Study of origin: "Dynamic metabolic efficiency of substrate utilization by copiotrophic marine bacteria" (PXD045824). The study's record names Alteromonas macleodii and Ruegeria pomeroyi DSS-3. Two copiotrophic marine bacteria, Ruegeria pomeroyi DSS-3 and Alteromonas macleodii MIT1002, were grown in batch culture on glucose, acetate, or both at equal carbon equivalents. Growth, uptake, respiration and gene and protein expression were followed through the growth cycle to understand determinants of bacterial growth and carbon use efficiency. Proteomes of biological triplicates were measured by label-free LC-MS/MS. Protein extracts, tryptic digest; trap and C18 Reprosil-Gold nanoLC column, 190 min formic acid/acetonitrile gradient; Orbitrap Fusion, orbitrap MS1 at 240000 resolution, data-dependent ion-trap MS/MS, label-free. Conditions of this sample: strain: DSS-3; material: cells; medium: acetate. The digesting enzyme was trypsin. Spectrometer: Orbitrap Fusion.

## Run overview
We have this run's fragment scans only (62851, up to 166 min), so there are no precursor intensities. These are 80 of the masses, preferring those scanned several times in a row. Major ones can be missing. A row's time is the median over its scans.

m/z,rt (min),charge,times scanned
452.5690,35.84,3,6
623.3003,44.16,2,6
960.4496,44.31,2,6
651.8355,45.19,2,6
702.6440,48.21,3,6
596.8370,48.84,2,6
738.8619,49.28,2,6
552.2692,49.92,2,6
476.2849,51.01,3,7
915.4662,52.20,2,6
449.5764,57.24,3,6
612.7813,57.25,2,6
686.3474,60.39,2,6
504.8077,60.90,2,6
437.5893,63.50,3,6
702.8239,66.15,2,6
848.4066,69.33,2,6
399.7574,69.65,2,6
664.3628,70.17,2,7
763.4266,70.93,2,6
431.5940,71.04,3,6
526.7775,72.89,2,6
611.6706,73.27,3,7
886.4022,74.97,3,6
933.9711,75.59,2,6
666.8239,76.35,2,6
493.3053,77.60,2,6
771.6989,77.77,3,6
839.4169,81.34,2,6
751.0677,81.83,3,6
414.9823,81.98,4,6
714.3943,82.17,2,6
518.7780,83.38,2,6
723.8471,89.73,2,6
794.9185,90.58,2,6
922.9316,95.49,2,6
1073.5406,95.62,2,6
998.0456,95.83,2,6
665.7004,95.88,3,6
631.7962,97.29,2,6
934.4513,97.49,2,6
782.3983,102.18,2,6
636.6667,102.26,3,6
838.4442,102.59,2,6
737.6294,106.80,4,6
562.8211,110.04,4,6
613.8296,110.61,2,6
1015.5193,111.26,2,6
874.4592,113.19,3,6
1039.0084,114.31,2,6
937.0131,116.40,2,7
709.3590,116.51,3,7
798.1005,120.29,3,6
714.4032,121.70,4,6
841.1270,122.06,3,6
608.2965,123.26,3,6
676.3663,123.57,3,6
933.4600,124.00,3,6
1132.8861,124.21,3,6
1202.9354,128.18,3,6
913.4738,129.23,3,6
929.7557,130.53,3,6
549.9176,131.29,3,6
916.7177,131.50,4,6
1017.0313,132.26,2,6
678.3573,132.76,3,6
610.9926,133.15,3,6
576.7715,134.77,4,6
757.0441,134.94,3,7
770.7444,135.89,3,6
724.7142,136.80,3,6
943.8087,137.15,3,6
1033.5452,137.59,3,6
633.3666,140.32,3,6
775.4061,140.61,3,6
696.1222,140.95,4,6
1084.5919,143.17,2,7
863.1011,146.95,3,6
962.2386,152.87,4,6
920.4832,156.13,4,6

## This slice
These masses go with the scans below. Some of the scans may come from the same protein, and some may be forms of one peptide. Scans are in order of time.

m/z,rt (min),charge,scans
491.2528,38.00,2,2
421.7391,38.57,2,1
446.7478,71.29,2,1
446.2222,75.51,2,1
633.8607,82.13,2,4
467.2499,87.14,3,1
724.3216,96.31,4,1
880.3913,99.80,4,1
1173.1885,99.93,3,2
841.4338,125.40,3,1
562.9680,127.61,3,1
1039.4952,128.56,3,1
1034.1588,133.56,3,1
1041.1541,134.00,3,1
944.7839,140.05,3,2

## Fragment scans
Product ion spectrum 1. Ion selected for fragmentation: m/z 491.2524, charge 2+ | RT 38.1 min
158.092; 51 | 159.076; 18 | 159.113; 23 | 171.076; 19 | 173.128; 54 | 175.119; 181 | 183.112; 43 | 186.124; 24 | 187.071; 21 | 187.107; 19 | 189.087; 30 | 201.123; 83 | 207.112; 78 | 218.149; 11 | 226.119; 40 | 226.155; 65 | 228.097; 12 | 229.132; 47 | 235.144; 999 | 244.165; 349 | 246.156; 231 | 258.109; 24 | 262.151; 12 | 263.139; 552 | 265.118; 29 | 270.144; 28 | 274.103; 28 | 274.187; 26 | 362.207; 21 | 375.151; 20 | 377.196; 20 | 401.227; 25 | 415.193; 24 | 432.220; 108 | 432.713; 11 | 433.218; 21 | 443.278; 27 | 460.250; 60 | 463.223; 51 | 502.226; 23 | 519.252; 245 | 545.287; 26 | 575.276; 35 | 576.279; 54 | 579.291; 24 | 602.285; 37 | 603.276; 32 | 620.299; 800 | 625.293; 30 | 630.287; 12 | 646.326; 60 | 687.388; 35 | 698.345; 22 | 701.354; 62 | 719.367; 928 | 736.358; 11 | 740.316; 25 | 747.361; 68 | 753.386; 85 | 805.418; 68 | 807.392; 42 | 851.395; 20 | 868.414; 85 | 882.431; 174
Ions assigned: y1 +R = 175.119; y2 +A = 246.156; y4 +GE = 432.220; y5 +S = 519.252; y6 +T = 620.299; y7 +V = 719.367; y8 +Y = 882.431; b2 +VY = 263.139; b3 +V = 362.207; b8 = 807.392; y1-NH3 = 158.092; y2-NH3 = 229.132; y4-NH3 = 415.193; y5-NH3 = 502.226; y6-H2O = 602.285; y6-NH3 = 603.276; y7-H2O = 701.354; y8-H2O++ = 432.713; a2 = 235.144; GE-CO internal = 159.076; TS-H2O internal = 171.076; VT-CO internal = 173.128; VT-H2O internal = 183.112; GE internal = 187.071; TS internal = 189.087; VT internal = 201.123; GEA internal = 258.109; SGE internal = 274.103; TSGE internal = 375.151
Sequence: VYVTSGEAR
Probability correct: 99%

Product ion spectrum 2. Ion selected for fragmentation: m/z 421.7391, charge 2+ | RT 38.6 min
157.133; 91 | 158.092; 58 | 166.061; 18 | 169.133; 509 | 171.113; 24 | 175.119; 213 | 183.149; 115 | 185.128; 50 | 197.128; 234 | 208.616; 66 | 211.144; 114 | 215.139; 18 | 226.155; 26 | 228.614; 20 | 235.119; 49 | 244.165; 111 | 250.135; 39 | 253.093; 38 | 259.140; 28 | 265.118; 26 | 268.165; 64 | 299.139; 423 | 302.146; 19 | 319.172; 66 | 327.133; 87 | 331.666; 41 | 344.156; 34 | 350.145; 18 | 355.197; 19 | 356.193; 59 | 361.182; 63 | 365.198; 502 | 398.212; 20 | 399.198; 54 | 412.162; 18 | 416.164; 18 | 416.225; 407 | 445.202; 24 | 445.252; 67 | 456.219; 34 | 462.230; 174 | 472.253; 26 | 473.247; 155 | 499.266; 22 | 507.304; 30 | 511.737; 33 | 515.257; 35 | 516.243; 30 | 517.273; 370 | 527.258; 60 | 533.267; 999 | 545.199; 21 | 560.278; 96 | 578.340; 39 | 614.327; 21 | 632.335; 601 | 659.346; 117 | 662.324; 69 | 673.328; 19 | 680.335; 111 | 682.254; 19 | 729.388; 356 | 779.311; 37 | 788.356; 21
Ions assigned: y1 +R = 175.119; y3 +GE = 361.182; y4 +T = 462.230; y5 +A = 533.267; y6 +V = 632.335; y7 +P = 729.388; y7++ = 365.198; b2 +IP = 211.144; y1-NH3 = 158.092; y3-NH3 = 344.156; y4-NH3 = 445.202; y5-H2O = 515.257; y5-NH3 = 516.243; y6-H2O = 614.327; y7-H2O++ = 356.193; a2 = 183.149; PV-CO internal = 169.133; VA internal = 171.113; PV internal = 197.128; PVA internal = 268.165
Sequence: IPVATGER
Probability correct: 99%
Probable second peptide in the scan: YYTPSGR, 2+, precursor 422.20. Ions: y3 = 319.172; b2 = 327.133; y4 = 416.225; y5 = 517.273; y6 = 680.335

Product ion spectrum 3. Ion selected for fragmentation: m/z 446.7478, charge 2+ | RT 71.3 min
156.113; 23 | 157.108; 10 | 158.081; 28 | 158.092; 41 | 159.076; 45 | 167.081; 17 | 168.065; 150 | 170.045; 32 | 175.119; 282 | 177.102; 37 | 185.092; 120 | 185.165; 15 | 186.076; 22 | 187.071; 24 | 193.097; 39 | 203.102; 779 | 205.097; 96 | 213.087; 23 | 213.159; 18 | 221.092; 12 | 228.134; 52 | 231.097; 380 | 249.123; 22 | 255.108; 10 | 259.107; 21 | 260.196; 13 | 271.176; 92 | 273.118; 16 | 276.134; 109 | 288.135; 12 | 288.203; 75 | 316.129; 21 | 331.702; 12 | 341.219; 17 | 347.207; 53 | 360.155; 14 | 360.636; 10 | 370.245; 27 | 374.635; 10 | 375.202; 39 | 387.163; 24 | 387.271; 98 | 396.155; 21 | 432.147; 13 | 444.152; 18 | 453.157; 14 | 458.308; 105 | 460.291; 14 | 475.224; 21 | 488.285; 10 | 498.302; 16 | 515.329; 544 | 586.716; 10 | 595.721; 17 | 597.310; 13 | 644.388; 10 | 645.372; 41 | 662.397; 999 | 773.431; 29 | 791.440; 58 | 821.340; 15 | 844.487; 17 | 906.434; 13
Ions assigned: y1 +R = 175.119; y2 +L = 288.203; y3 +V = 387.271; y4 +A = 458.308; y5 +G = 515.329; y6 +F = 662.397; y6++ = 331.702; y7 +E = 791.440; b2 +TE = 231.097; y1-H2O = 157.108; y1-NH3 = 158.092; y2-NH3 = 271.176; y3-NH3 = 370.245; y5-NH3 = 498.302; y6-NH3 = 645.372; y7-H2O = 773.431; b2-H2O = 213.087; b3-H2O = 360.155; a2 = 203.102; FG-CO internal = 177.102; VL-CO internal = 185.165; FG internal = 205.097; VL internal = 213.159; GAV internal = 228.134; FGA internal = 276.134; GAVL internal = 341.219; FGAV internal = 375.202
Sequence: TEFGAVLR
Probability correct: 99%

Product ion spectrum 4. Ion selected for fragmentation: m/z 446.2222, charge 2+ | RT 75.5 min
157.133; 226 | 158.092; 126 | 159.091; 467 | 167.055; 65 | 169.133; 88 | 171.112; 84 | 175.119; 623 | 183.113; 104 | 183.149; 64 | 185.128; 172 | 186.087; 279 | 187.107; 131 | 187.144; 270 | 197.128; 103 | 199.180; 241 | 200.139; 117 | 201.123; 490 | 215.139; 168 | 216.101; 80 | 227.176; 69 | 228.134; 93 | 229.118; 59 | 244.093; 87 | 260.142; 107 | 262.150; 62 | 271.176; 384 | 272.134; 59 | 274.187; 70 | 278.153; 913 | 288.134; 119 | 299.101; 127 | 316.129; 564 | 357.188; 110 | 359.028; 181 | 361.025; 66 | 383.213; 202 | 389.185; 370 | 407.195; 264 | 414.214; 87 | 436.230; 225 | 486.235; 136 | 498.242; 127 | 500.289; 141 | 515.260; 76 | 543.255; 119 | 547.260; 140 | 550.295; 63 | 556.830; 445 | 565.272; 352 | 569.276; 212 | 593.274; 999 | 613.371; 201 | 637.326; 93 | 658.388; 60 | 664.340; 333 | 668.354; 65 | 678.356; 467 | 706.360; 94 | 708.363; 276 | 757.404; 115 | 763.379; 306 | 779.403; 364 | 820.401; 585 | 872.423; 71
Ions assigned: y2 +MK = 278.153; y3 +E = 407.195; y4 +W = 593.274; y5 +I = 706.360; y6 +G = 763.379; y7 +G = 820.401; b3 +AGG = 186.087; y2-H2O = 260.142; y3-H2O = 389.185; y4-H2O++ = 288.134; a3 = 158.092; GGI internal = 228.134; GGIW internal = 414.214; GIWE internal = 486.235; Imm-W = 159.091
Sequence: AGGIWEMK
Probability correct: 99%
Probable second peptide in the scan: LAASLFDR, 2+, precursor 446.75. Ions: y1 = 175.119; b2 = 185.128; y4 = 550.295; y5 = 637.326; y6 = 708.363; y7 = 779.403

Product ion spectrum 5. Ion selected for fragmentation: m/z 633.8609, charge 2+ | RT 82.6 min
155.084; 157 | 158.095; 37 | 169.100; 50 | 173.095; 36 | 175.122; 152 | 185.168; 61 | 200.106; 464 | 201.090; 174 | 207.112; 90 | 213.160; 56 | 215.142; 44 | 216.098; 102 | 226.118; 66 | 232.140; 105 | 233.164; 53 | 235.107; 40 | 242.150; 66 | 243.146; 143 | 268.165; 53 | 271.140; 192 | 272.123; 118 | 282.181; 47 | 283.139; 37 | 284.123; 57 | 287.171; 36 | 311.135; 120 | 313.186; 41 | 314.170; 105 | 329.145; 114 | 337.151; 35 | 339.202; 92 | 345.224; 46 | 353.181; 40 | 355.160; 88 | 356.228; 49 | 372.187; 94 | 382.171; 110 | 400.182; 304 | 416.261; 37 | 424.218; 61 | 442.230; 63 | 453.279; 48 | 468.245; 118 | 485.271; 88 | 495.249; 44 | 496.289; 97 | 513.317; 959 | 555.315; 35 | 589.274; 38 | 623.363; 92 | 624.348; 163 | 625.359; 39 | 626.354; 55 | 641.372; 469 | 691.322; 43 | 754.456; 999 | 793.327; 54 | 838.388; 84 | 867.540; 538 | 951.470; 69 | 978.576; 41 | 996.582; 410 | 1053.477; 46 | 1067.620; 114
Ions assigned: y2 +GR = 232.140; y3 +L = 345.224; y4 +A = 416.261; y5 +P = 513.317; y6 +Q = 641.372; y7 +L = 754.456; y8 +I = 867.540; y9 +E = 996.582; y10 +A = 1067.620; b4 = 271.140; b5 +E = 400.182; b7 +IL = 626.354; y5-NH3 = 496.289; y6-NH3 = 624.348; y9-H2O = 978.576; b5-H2O = 382.171; a4 = 243.146; a5 = 372.187; QP internal = 226.118; LQ internal = 242.150; AAE internal = 272.123; PAL internal = 282.181; AEI internal = 314.170; GAAE internal = 329.145; LQP internal = 339.202
Sequence: AGAAEILQPALGR
Probability correct: 99%

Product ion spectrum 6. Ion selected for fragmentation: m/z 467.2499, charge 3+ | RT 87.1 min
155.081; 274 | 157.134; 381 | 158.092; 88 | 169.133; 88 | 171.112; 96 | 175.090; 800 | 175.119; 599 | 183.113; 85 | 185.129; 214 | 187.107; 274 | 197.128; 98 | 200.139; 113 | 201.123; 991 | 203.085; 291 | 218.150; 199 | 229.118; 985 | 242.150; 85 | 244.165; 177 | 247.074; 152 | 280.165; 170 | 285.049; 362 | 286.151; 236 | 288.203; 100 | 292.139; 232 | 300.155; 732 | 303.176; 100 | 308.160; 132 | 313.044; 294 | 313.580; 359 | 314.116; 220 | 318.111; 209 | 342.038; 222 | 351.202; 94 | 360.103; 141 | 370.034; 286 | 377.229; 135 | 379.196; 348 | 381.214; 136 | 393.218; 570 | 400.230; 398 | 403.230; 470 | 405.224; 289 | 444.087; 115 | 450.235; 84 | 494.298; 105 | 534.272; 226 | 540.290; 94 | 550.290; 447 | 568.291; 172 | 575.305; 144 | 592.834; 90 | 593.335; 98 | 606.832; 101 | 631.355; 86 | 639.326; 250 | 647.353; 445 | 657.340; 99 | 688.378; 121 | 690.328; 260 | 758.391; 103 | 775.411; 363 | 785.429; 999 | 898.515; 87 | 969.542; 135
Ions assigned: y2 +AK = 218.150; y3 +Y = 381.214; y4 +L = 494.298; y5 +H = 631.355; y6 +G = 688.378; y7 +P = 785.429; y7++ = 393.218; y8 +L = 898.515; y9 +A = 969.542; b2 +AM = 203.085; b3 +D = 318.111; y2-H2O = 200.139; y2-NH3 = 201.123; a2 = 175.090; PGH internal = 292.139; DIA internal = 300.155; LPGH internal = 405.224; PGHLY internal = 568.291; PGHLYA internal = 639.326
Sequence: AMDIALPGHLYAK
Probability correct: 99%

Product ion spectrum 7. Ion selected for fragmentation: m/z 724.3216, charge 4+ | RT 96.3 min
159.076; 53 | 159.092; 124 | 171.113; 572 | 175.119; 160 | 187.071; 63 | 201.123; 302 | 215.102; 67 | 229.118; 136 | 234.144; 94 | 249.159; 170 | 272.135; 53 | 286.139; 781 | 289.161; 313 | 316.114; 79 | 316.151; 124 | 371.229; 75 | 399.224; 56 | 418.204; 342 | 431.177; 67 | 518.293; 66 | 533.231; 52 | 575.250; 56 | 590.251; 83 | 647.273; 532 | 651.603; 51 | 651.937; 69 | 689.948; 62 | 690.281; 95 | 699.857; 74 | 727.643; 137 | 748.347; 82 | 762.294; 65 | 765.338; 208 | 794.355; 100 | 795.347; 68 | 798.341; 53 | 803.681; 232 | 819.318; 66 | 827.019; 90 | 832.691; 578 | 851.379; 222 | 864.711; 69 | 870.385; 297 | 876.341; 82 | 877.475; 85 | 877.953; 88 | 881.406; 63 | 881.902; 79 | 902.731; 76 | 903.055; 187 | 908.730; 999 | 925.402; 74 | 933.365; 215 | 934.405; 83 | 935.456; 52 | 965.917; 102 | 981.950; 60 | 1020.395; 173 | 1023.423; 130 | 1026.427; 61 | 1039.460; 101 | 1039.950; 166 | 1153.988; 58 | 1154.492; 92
Ions assigned: nothing assigned
Sequence: none found

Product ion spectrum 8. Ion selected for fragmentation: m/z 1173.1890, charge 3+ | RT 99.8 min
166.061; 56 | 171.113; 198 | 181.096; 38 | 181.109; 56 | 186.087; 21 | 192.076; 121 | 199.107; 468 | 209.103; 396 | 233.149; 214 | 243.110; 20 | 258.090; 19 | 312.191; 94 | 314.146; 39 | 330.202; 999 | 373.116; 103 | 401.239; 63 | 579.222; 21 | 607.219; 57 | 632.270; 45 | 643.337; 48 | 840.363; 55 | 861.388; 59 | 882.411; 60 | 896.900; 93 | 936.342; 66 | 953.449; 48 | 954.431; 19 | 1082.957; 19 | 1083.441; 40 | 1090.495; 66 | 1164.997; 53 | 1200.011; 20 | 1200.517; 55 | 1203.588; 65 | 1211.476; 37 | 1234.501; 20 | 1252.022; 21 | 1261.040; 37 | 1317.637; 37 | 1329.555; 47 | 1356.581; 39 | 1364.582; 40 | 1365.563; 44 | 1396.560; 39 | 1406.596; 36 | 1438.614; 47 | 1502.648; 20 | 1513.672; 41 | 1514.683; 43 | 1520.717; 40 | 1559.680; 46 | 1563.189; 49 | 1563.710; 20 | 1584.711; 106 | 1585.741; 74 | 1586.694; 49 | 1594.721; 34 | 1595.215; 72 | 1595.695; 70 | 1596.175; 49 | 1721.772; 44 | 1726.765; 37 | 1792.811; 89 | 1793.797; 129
Ions assigned: y2 +TI = 233.149; y3 +P = 330.202; y4 +A = 401.239; y7 +QGG = 643.337; b2 +AH = 209.103; b8 = 840.363; b9 +L = 953.449; b10 +H = 1090.495; b11 +L = 1203.588; b12 +N = 1317.637; b15 +M(ox)QE = 1721.772; b15++ = 861.388; b16 +A = 1792.811; b16++ = 896.900; b19++ +PC(cam)D = 1082.957; b21++ +YA = 1200.011; b25++ = 1364.582; y3-H2O = 312.191; a2 = 181.109; PT-CO internal = 171.113; PT-H2O internal = 181.096; NA internal = 186.087; PT internal = 199.107; GNA internal = 243.110; PC(cam) internal = 258.090; QGGA internal = 314.146; PC(cam)D internal = 373.116; PC(cam)DYA internal = 607.219; PFTGND internal = 632.270; b21++ iso1 = 1200.517
Sequence: AHPFTGNDLHLNM(ox)QEAPC(cam)DYASGNAFQGGAPTI
Probability correct: 90%

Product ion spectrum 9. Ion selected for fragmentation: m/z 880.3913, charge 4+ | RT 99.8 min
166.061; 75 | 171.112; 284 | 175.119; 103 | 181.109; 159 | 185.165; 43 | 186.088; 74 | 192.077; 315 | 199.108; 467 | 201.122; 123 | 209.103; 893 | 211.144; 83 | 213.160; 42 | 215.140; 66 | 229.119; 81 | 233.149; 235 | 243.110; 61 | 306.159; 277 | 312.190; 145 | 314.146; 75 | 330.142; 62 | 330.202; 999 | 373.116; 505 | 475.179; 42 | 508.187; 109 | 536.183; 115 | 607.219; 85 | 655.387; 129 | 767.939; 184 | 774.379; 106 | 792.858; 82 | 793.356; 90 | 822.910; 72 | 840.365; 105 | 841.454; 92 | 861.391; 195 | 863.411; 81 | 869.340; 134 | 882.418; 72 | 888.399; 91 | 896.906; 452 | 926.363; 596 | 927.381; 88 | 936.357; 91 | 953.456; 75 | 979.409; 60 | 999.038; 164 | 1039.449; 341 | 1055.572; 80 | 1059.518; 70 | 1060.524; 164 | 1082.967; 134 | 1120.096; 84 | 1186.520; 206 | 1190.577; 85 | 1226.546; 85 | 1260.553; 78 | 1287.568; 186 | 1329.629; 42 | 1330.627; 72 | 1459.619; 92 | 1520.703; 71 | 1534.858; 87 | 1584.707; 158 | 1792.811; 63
Ions assigned: y2 +TI = 233.149; y3 +P = 330.202; y13 = 1190.577; b2 +AH = 209.103; b3 +P = 306.159; b8 = 840.365; b9 +L = 953.456; b15++ = 861.391; b16 +A = 1792.811; b16++ = 896.906; b19++ +PC(cam)D = 1082.967; y2-H2O = 215.140; y3-H2O = 312.190; b16-NH3++ = 888.399; a2 = 181.109; GGA internal = 186.088; GNA internal = 243.110; QGGA internal = 314.146; ASGN internal = 330.142; PC(cam)D internal = 373.116; PC(cam)DY internal = 536.183; PC(cam)DYA internal = 607.219
Sequence: AHPFTGNDLHLNM(ox)QEAPC(cam)DYASGNAFQGGAPTI with an M+1 precursor
Probability correct: 65%
Other candidates: AHPFTGNDLHLNM(ox)QEAPC(cam)DYASGN(deam)AFQGGAPTI (prob. 15%); AHPFTGNDLHLNM(ox)QEAPC(cam)DYASGNAFQ(deam)GGAPTI (prob. 5%)
Deamidation and a 13C precursor both add about 1 Da.

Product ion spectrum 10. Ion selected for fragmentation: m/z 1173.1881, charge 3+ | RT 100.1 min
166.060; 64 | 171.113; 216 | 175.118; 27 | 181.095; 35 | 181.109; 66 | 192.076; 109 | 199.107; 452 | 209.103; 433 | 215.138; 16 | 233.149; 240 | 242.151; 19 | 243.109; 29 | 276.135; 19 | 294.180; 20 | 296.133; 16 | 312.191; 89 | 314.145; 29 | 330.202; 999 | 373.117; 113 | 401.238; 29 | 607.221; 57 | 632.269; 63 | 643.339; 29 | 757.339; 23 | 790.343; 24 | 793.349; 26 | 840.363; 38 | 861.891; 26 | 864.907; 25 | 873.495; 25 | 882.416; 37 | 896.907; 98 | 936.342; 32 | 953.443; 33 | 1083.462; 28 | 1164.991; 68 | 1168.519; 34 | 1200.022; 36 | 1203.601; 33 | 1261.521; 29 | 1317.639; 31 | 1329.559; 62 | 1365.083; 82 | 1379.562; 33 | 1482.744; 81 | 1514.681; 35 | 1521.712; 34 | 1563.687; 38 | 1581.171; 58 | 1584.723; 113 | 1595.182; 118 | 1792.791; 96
The same precursor as scan 8 and at about the same time. Shared peaks include scan 8's b12, b16, b16++, b21++, y2, y3, y4 and y7.
Ions assigned: y2 +TI = 233.149; y3 +P = 330.202; y4 +A = 401.238; y7 +QGG = 643.339; b2 +AH = 209.103; b8 = 840.363; b9 +L = 953.443; b11 +HL = 1203.601; b12 +N = 1317.639; b16 = 1792.791; b16++ = 896.907; b21++ = 1200.022; y2-H2O = 215.138; y3-H2O = 312.191; a2 = 181.109; PT-CO internal = 171.113; PT-H2O internal = 181.095; PT internal = 199.107; GNA internal = 243.109; FQ internal = 276.135; QGGA internal = 314.145; PC(cam)D internal = 373.117; PC(cam)DYA internal = 607.221; PFTGND internal = 632.269
Sequence: AHPFTGNDLHLNM(ox)QEAPC(cam)DYASGNAFQGGAPTI
Probability correct: 90%

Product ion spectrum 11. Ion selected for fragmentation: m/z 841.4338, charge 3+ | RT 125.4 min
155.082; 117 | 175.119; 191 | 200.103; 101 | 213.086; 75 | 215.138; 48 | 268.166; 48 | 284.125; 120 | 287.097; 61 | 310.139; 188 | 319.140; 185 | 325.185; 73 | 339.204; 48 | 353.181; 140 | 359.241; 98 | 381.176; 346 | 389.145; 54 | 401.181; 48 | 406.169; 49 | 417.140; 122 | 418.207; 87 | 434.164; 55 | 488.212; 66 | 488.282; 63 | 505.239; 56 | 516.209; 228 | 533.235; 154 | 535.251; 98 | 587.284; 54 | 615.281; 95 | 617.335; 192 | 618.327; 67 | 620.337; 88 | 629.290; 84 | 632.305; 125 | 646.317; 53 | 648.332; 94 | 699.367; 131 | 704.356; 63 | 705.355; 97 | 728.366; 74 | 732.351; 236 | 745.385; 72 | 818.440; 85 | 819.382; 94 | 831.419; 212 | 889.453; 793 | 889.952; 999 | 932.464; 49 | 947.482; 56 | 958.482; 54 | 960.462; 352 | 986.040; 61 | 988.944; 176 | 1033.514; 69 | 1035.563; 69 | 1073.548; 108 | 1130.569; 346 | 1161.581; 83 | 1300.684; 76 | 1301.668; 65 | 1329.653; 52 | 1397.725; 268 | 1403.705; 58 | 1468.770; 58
Ions assigned: y1 +R = 175.119; y3 +LA = 359.241; y4 +E = 488.282; y6 +DE = 732.351; y7 +V = 831.419; y8 +E = 960.462; y9 +I = 1073.548; y10 +G = 1130.569; y12 +GL = 1300.684; y13 +P = 1397.725; y13++ = 699.367; y14 +A = 1468.770; y17++ +PPD = 889.453; b5 = 533.235; b6 +V = 632.305; b7 +I = 745.385; b5-NH3 = 516.209; b6-NH3 = 615.281; b7-NH3 = 728.366; a5 = 505.239; PG internal = 155.082; PD internal = 213.086; PGL internal = 268.166; PDA internal = 284.125; DNG internal = 287.097; PPD internal = 310.139; NGF internal = 319.140; PGLG internal = 325.185; APGL internal = 339.204; PPDA internal = 381.176; NGFV internal = 418.207; DNGF internal = 434.164; PPDAPG internal = 535.251; y17++ iso1 = 889.952
Sequence: VDNGFVIPPDAPGLGIEVDEELAR
Probability correct: 99%

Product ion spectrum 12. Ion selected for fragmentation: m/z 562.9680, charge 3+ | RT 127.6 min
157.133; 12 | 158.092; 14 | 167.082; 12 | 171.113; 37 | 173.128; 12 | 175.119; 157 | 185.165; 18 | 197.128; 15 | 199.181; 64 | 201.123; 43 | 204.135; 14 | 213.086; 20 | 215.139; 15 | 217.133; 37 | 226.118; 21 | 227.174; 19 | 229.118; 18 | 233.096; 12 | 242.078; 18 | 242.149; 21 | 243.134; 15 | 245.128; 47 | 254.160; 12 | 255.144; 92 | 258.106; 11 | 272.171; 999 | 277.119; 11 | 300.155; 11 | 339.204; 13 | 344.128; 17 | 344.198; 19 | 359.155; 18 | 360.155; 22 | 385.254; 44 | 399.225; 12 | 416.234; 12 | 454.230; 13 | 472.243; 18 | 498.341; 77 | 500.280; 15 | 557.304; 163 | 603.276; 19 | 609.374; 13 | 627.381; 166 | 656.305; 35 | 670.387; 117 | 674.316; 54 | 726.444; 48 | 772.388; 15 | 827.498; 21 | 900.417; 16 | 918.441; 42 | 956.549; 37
Ions assigned: y1 +R = 175.119; y2 +P = 272.171; y4 +LD = 500.280; y5 +G = 557.304; y6 +L = 670.387; b3 +AGI = 242.149; b5 +ET = 472.243; b6 +M = 603.276; b7 +A = 674.316; b9 +PF = 918.441; y1-NH3 = 158.092; y2-H2O = 254.160; y2-NH3 = 255.144; b5-H2O = 454.230; b7-H2O = 656.305; b9-H2O = 900.417; GI internal = 171.113; LD-CO internal = 201.123; DP internal = 213.086; IE-CO internal = 215.139; PF-CO internal = 217.133; LD internal = 229.118; TM internal = 233.096; IE internal = 243.134; PF internal = 245.128; GIE internal = 300.155; PFV internal = 344.198; LGLD internal = 399.225
Sequence: AGIETMAPFVLGLDPR
Probability correct: 99%
Probable second peptide in the scan: LLDSGVFETVELIPR, 3+, precursor 563.31. Ions: b2 = 227.174; y3 = 385.254; y4 = 498.341; y5 = 627.381; y7 = 827.498

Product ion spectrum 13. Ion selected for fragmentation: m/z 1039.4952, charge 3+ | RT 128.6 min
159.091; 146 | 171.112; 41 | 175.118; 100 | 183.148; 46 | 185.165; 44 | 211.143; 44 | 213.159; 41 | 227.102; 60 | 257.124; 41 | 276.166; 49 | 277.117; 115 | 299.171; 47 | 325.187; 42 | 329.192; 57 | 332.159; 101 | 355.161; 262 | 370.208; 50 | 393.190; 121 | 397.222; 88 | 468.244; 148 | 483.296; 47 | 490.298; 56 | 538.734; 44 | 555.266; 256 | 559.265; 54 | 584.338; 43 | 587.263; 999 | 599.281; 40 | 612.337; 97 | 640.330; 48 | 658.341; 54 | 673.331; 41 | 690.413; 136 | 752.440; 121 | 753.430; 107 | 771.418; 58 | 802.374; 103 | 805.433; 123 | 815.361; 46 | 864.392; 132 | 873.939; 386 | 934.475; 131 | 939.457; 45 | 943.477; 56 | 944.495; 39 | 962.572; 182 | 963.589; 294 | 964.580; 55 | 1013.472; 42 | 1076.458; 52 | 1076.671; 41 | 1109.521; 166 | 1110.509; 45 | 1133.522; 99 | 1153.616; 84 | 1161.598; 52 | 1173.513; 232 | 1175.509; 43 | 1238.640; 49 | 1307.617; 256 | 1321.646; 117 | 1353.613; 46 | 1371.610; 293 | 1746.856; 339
Ions assigned: y1 +R = 175.118; y3 +M(ox)A = 393.190; y7 = 864.392; y9 +PD = 1076.458; y9++ = 538.734; y10 +P = 1173.513; y10++ = 587.263; y12 +PT = 1371.610; y14++ +EE = 815.361; b2 +LG = 171.112; b3 +Q = 299.171; b4 +A = 370.208; b5 +L = 483.296; b6 +E = 612.337; b9 +PYA = 943.477; b11 +PL = 1153.616; y3-CH4SO = 329.192; y10-CH4SO = 1109.521; y10-CH4SO++ = 555.266; y12-CH4SO = 1307.617; y12-H2O = 1353.613; a6 = 584.338; GQA internal = 257.124; PYA internal = 332.159; PLW internal = 397.222; PLWFE internal = 673.331; PLWFEE internal = 802.374; Imm-W = 159.091
Sequence: LGQALEPYAPLWFEEPTPPDNLEDM(ox)AR with an M+1 precursor
Probability correct: 99%

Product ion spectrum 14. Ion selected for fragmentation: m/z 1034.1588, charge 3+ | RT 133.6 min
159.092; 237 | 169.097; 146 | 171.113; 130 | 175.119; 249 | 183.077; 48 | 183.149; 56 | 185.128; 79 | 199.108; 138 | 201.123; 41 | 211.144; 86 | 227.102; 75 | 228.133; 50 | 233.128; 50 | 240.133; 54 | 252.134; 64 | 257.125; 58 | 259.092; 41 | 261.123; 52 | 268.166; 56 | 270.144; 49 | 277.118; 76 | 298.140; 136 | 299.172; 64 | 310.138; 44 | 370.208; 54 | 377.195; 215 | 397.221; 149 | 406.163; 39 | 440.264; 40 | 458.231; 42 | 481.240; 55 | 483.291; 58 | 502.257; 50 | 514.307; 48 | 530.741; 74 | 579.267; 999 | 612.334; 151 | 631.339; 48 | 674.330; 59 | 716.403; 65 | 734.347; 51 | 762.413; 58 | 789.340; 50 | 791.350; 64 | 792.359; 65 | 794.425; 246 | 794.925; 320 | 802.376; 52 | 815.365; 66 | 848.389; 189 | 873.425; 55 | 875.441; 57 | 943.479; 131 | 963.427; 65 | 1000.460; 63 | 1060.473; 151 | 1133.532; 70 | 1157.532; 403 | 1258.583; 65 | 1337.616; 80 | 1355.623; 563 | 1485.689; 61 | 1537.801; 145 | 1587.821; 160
Ions assigned: y1 +R = 175.119; y3 +MA = 377.195; y6 +LED = 734.347; y7 +N = 848.389; y8 +D = 963.427; y9 +P = 1060.473; y9++ = 530.741; y10 +P = 1157.532; y10++ = 579.267; y11 +T = 1258.583; y12 +P = 1355.623; b2 +LG = 171.113; b3 +Q = 299.172; b4 +A = 370.208; b5 +L = 483.291; b6 +E = 612.334; b9 +PYA = 943.479; y12-H2O = 1337.616; AP internal = 169.097; PL-CO internal = 183.149; AL internal = 185.128; PT internal = 199.108; PL internal = 211.144; EP internal = 227.102; NL internal = 228.133; PY-CO internal = 233.128; GQA internal = 257.125; EE internal = 259.092; PY internal = 261.123; FE internal = 277.118; PPD internal = 310.138; PLW internal = 397.221; FEE internal = 406.163; PLWFEE internal = 802.376; Imm-W = 159.092
Sequence: LGQALEPYAPLWFEEPTPPDNLEDMAR with an M+1 precursor
Probability correct: 99%

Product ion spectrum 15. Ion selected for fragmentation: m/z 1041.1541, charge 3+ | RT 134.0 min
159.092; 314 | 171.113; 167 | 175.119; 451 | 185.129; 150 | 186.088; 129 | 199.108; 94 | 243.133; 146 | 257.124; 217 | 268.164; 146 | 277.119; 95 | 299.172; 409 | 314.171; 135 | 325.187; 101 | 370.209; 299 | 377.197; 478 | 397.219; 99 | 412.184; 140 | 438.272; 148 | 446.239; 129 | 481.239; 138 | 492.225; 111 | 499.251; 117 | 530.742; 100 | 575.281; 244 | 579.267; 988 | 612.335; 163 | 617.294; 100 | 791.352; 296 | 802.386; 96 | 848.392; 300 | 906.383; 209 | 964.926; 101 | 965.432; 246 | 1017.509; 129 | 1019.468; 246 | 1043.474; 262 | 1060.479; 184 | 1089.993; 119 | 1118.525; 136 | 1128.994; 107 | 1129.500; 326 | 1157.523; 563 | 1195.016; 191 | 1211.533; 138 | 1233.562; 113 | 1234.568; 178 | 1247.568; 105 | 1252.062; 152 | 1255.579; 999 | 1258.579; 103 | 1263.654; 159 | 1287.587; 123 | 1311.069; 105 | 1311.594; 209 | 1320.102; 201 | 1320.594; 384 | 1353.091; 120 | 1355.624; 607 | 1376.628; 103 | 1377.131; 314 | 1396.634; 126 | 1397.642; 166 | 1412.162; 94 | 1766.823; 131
Ions assigned: y1 +R = 175.119; y3 +MA = 377.197; y4 +D = 492.225; y7 +NLE = 848.392; y9 +PD = 1060.479; y9++ = 530.742; y10 +P = 1157.523; y10++ = 579.267; y11 +T = 1258.579; y12 +P = 1355.624; y18++ = 1089.993; y21++ +PYA = 1255.579; y22++ +E = 1320.102; y23++ +L = 1376.628; y24++ +A = 1412.162; b2 +LG = 171.113; b3 +Q = 299.172; b4 +A = 370.209; b6 +LE = 612.335; b15 = 1766.823; y22-H2O++ = 1311.069; y22-NH3++ = 1311.594; AL internal = 185.129; GQ internal = 186.088; PT internal = 199.108; LE internal = 243.133; GQA internal = 257.124; ALE internal = 314.171; Imm-W = 159.092; y22++ iso1 = 1320.594; y23++ iso1 = 1377.131
Sequence: LGQALEPYAPLWFEEPTPPDNLEDMAR and a sodium ion in place of a proton (+21.982 Da), position not fixed by the fragments
Probability correct: 90%

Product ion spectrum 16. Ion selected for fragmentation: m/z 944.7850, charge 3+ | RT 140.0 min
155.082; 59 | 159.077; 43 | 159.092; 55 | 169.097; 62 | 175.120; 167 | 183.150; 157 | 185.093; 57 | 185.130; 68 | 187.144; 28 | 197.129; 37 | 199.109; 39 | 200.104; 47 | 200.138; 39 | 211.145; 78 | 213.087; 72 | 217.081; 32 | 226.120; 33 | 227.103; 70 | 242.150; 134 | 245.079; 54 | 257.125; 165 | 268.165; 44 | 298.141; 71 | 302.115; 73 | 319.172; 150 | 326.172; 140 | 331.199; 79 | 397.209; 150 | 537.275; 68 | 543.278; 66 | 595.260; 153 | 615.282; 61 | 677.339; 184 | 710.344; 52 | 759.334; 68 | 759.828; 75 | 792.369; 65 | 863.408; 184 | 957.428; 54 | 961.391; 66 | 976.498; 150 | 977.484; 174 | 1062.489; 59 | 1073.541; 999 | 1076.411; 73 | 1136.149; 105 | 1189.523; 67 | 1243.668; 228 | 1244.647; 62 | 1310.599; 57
Ions assigned: y1 +R = 175.120; y3 +GS = 319.172; y7 = 677.339; y8 +D = 792.369; y9 +A = 863.408; y10 +I = 976.498; y11 +P = 1073.541; y11++ = 537.275; y13 +GL = 1243.668; b2 +SP = 185.093; b6 = 615.282; b8 +C(cam)W = 961.391; b9 +D = 1076.411; b10 +I = 1189.523; PI-CO internal = 183.150; IA internal = 185.130; QA internal = 200.104; PI internal = 211.145; IAG internal = 242.150; AGQ internal = 257.125; GLP internal = 268.165; WD internal = 302.115; PID internal = 326.172; PIAD internal = 397.209; Imm-W = 159.092
Sequence: SPIDMAC(cam)WDIAGQAAGLPIADLMGGGSR with an M+2 precursor
Probability correct: 90%

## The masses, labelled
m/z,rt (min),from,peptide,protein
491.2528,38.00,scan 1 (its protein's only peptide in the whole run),VYVTSGEAR,Uncharacterized protein (Q5LMJ8) (rests on one peptide)
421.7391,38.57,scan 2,IPVATGER,Mandelate racemase/muconate lactonizing enzyme family protein (Q5LKF3)
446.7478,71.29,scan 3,TEFGAVLR,Mandelate racemase/muconate lactonizing enzyme family protein (Q5LKF3)
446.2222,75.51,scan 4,AGGIWEMK,Mandelate racemase/muconate lactonizing enzyme family protein (Q5LKF3)
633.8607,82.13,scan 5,AGAAEILQPALGR,Mandelate racemase/muconate lactonizing enzyme family protein (Q5LKF3)
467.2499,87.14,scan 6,AMDIALPGHLYAK,"Mandelate racemase/muconate lactonizing enzyme, putative (Q5LT20)"
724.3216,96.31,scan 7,unknown,-
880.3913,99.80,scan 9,AHPFTGNDLHLNM(ox)QEAPC(cam)DYASGNAFQGGAPTI with an M+1 precursor (uncertain),Mandelate racemase/muconate lactonizing enzyme family protein (Q5LKF3)
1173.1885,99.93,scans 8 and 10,AHPFTGNDLHLNM(ox)QEAPC(cam)DYASGNAFQGGAPTI,Mandelate racemase/muconate lactonizing enzyme family protein (Q5LKF3)
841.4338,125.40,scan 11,VDNGFVIPPDAPGLGIEVDEELAR,Mandelate racemase/muconate lactonizing enzyme family protein (Q5LKF3)
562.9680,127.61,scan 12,AGIETMAPFVLGLDPR,"Mandelate racemase/muconate lactonizing enzyme, putative (Q5LT20)"
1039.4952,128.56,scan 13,LGQALEPYAPLWFEEPTPPDNLEDM(ox)AR with an M+1 precursor,Mandelate racemase/muconate lactonizing enzyme family protein (Q5LKF3)
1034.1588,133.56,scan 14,LGQALEPYAPLWFEEPTPPDNLEDMAR with an M+1 precursor,Mandelate racemase/muconate lactonizing enzyme family protein (Q5LKF3)
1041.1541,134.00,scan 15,"LGQALEPYAPLWFEEPTPPDNLEDMAR plus a sodium ion in place of a proton (+21.982 Da), site not determined",Mandelate racemase/muconate lactonizing enzyme family protein (Q5LKF3)
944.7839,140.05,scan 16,SPIDMAC(cam)WDIAGQAAGLPIADLMGGGSR with an M+2 precursor,"Mandelate racemase/muconate lactonizing enzyme, putative (Q5LT20)"

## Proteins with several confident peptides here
- Scans 2, 3, 4, 5, 8, 9, 10, 11, 13, 14 and 15: 7 peptides of Mandelate racemase/muconate lactonizing enzyme family protein (SPOA0428, Q5LKF3). These scans cover residues 221-247, 254-261, 266-294 and 352-408 of its 408 residues.
- Scans 6, 12 and 16: 3 peptides of Mandelate racemase/muconate lactonizing enzyme, putative (SPO1594, Q5LT20). These scans cover residues 67-82 and 90-130 of its 368 residues.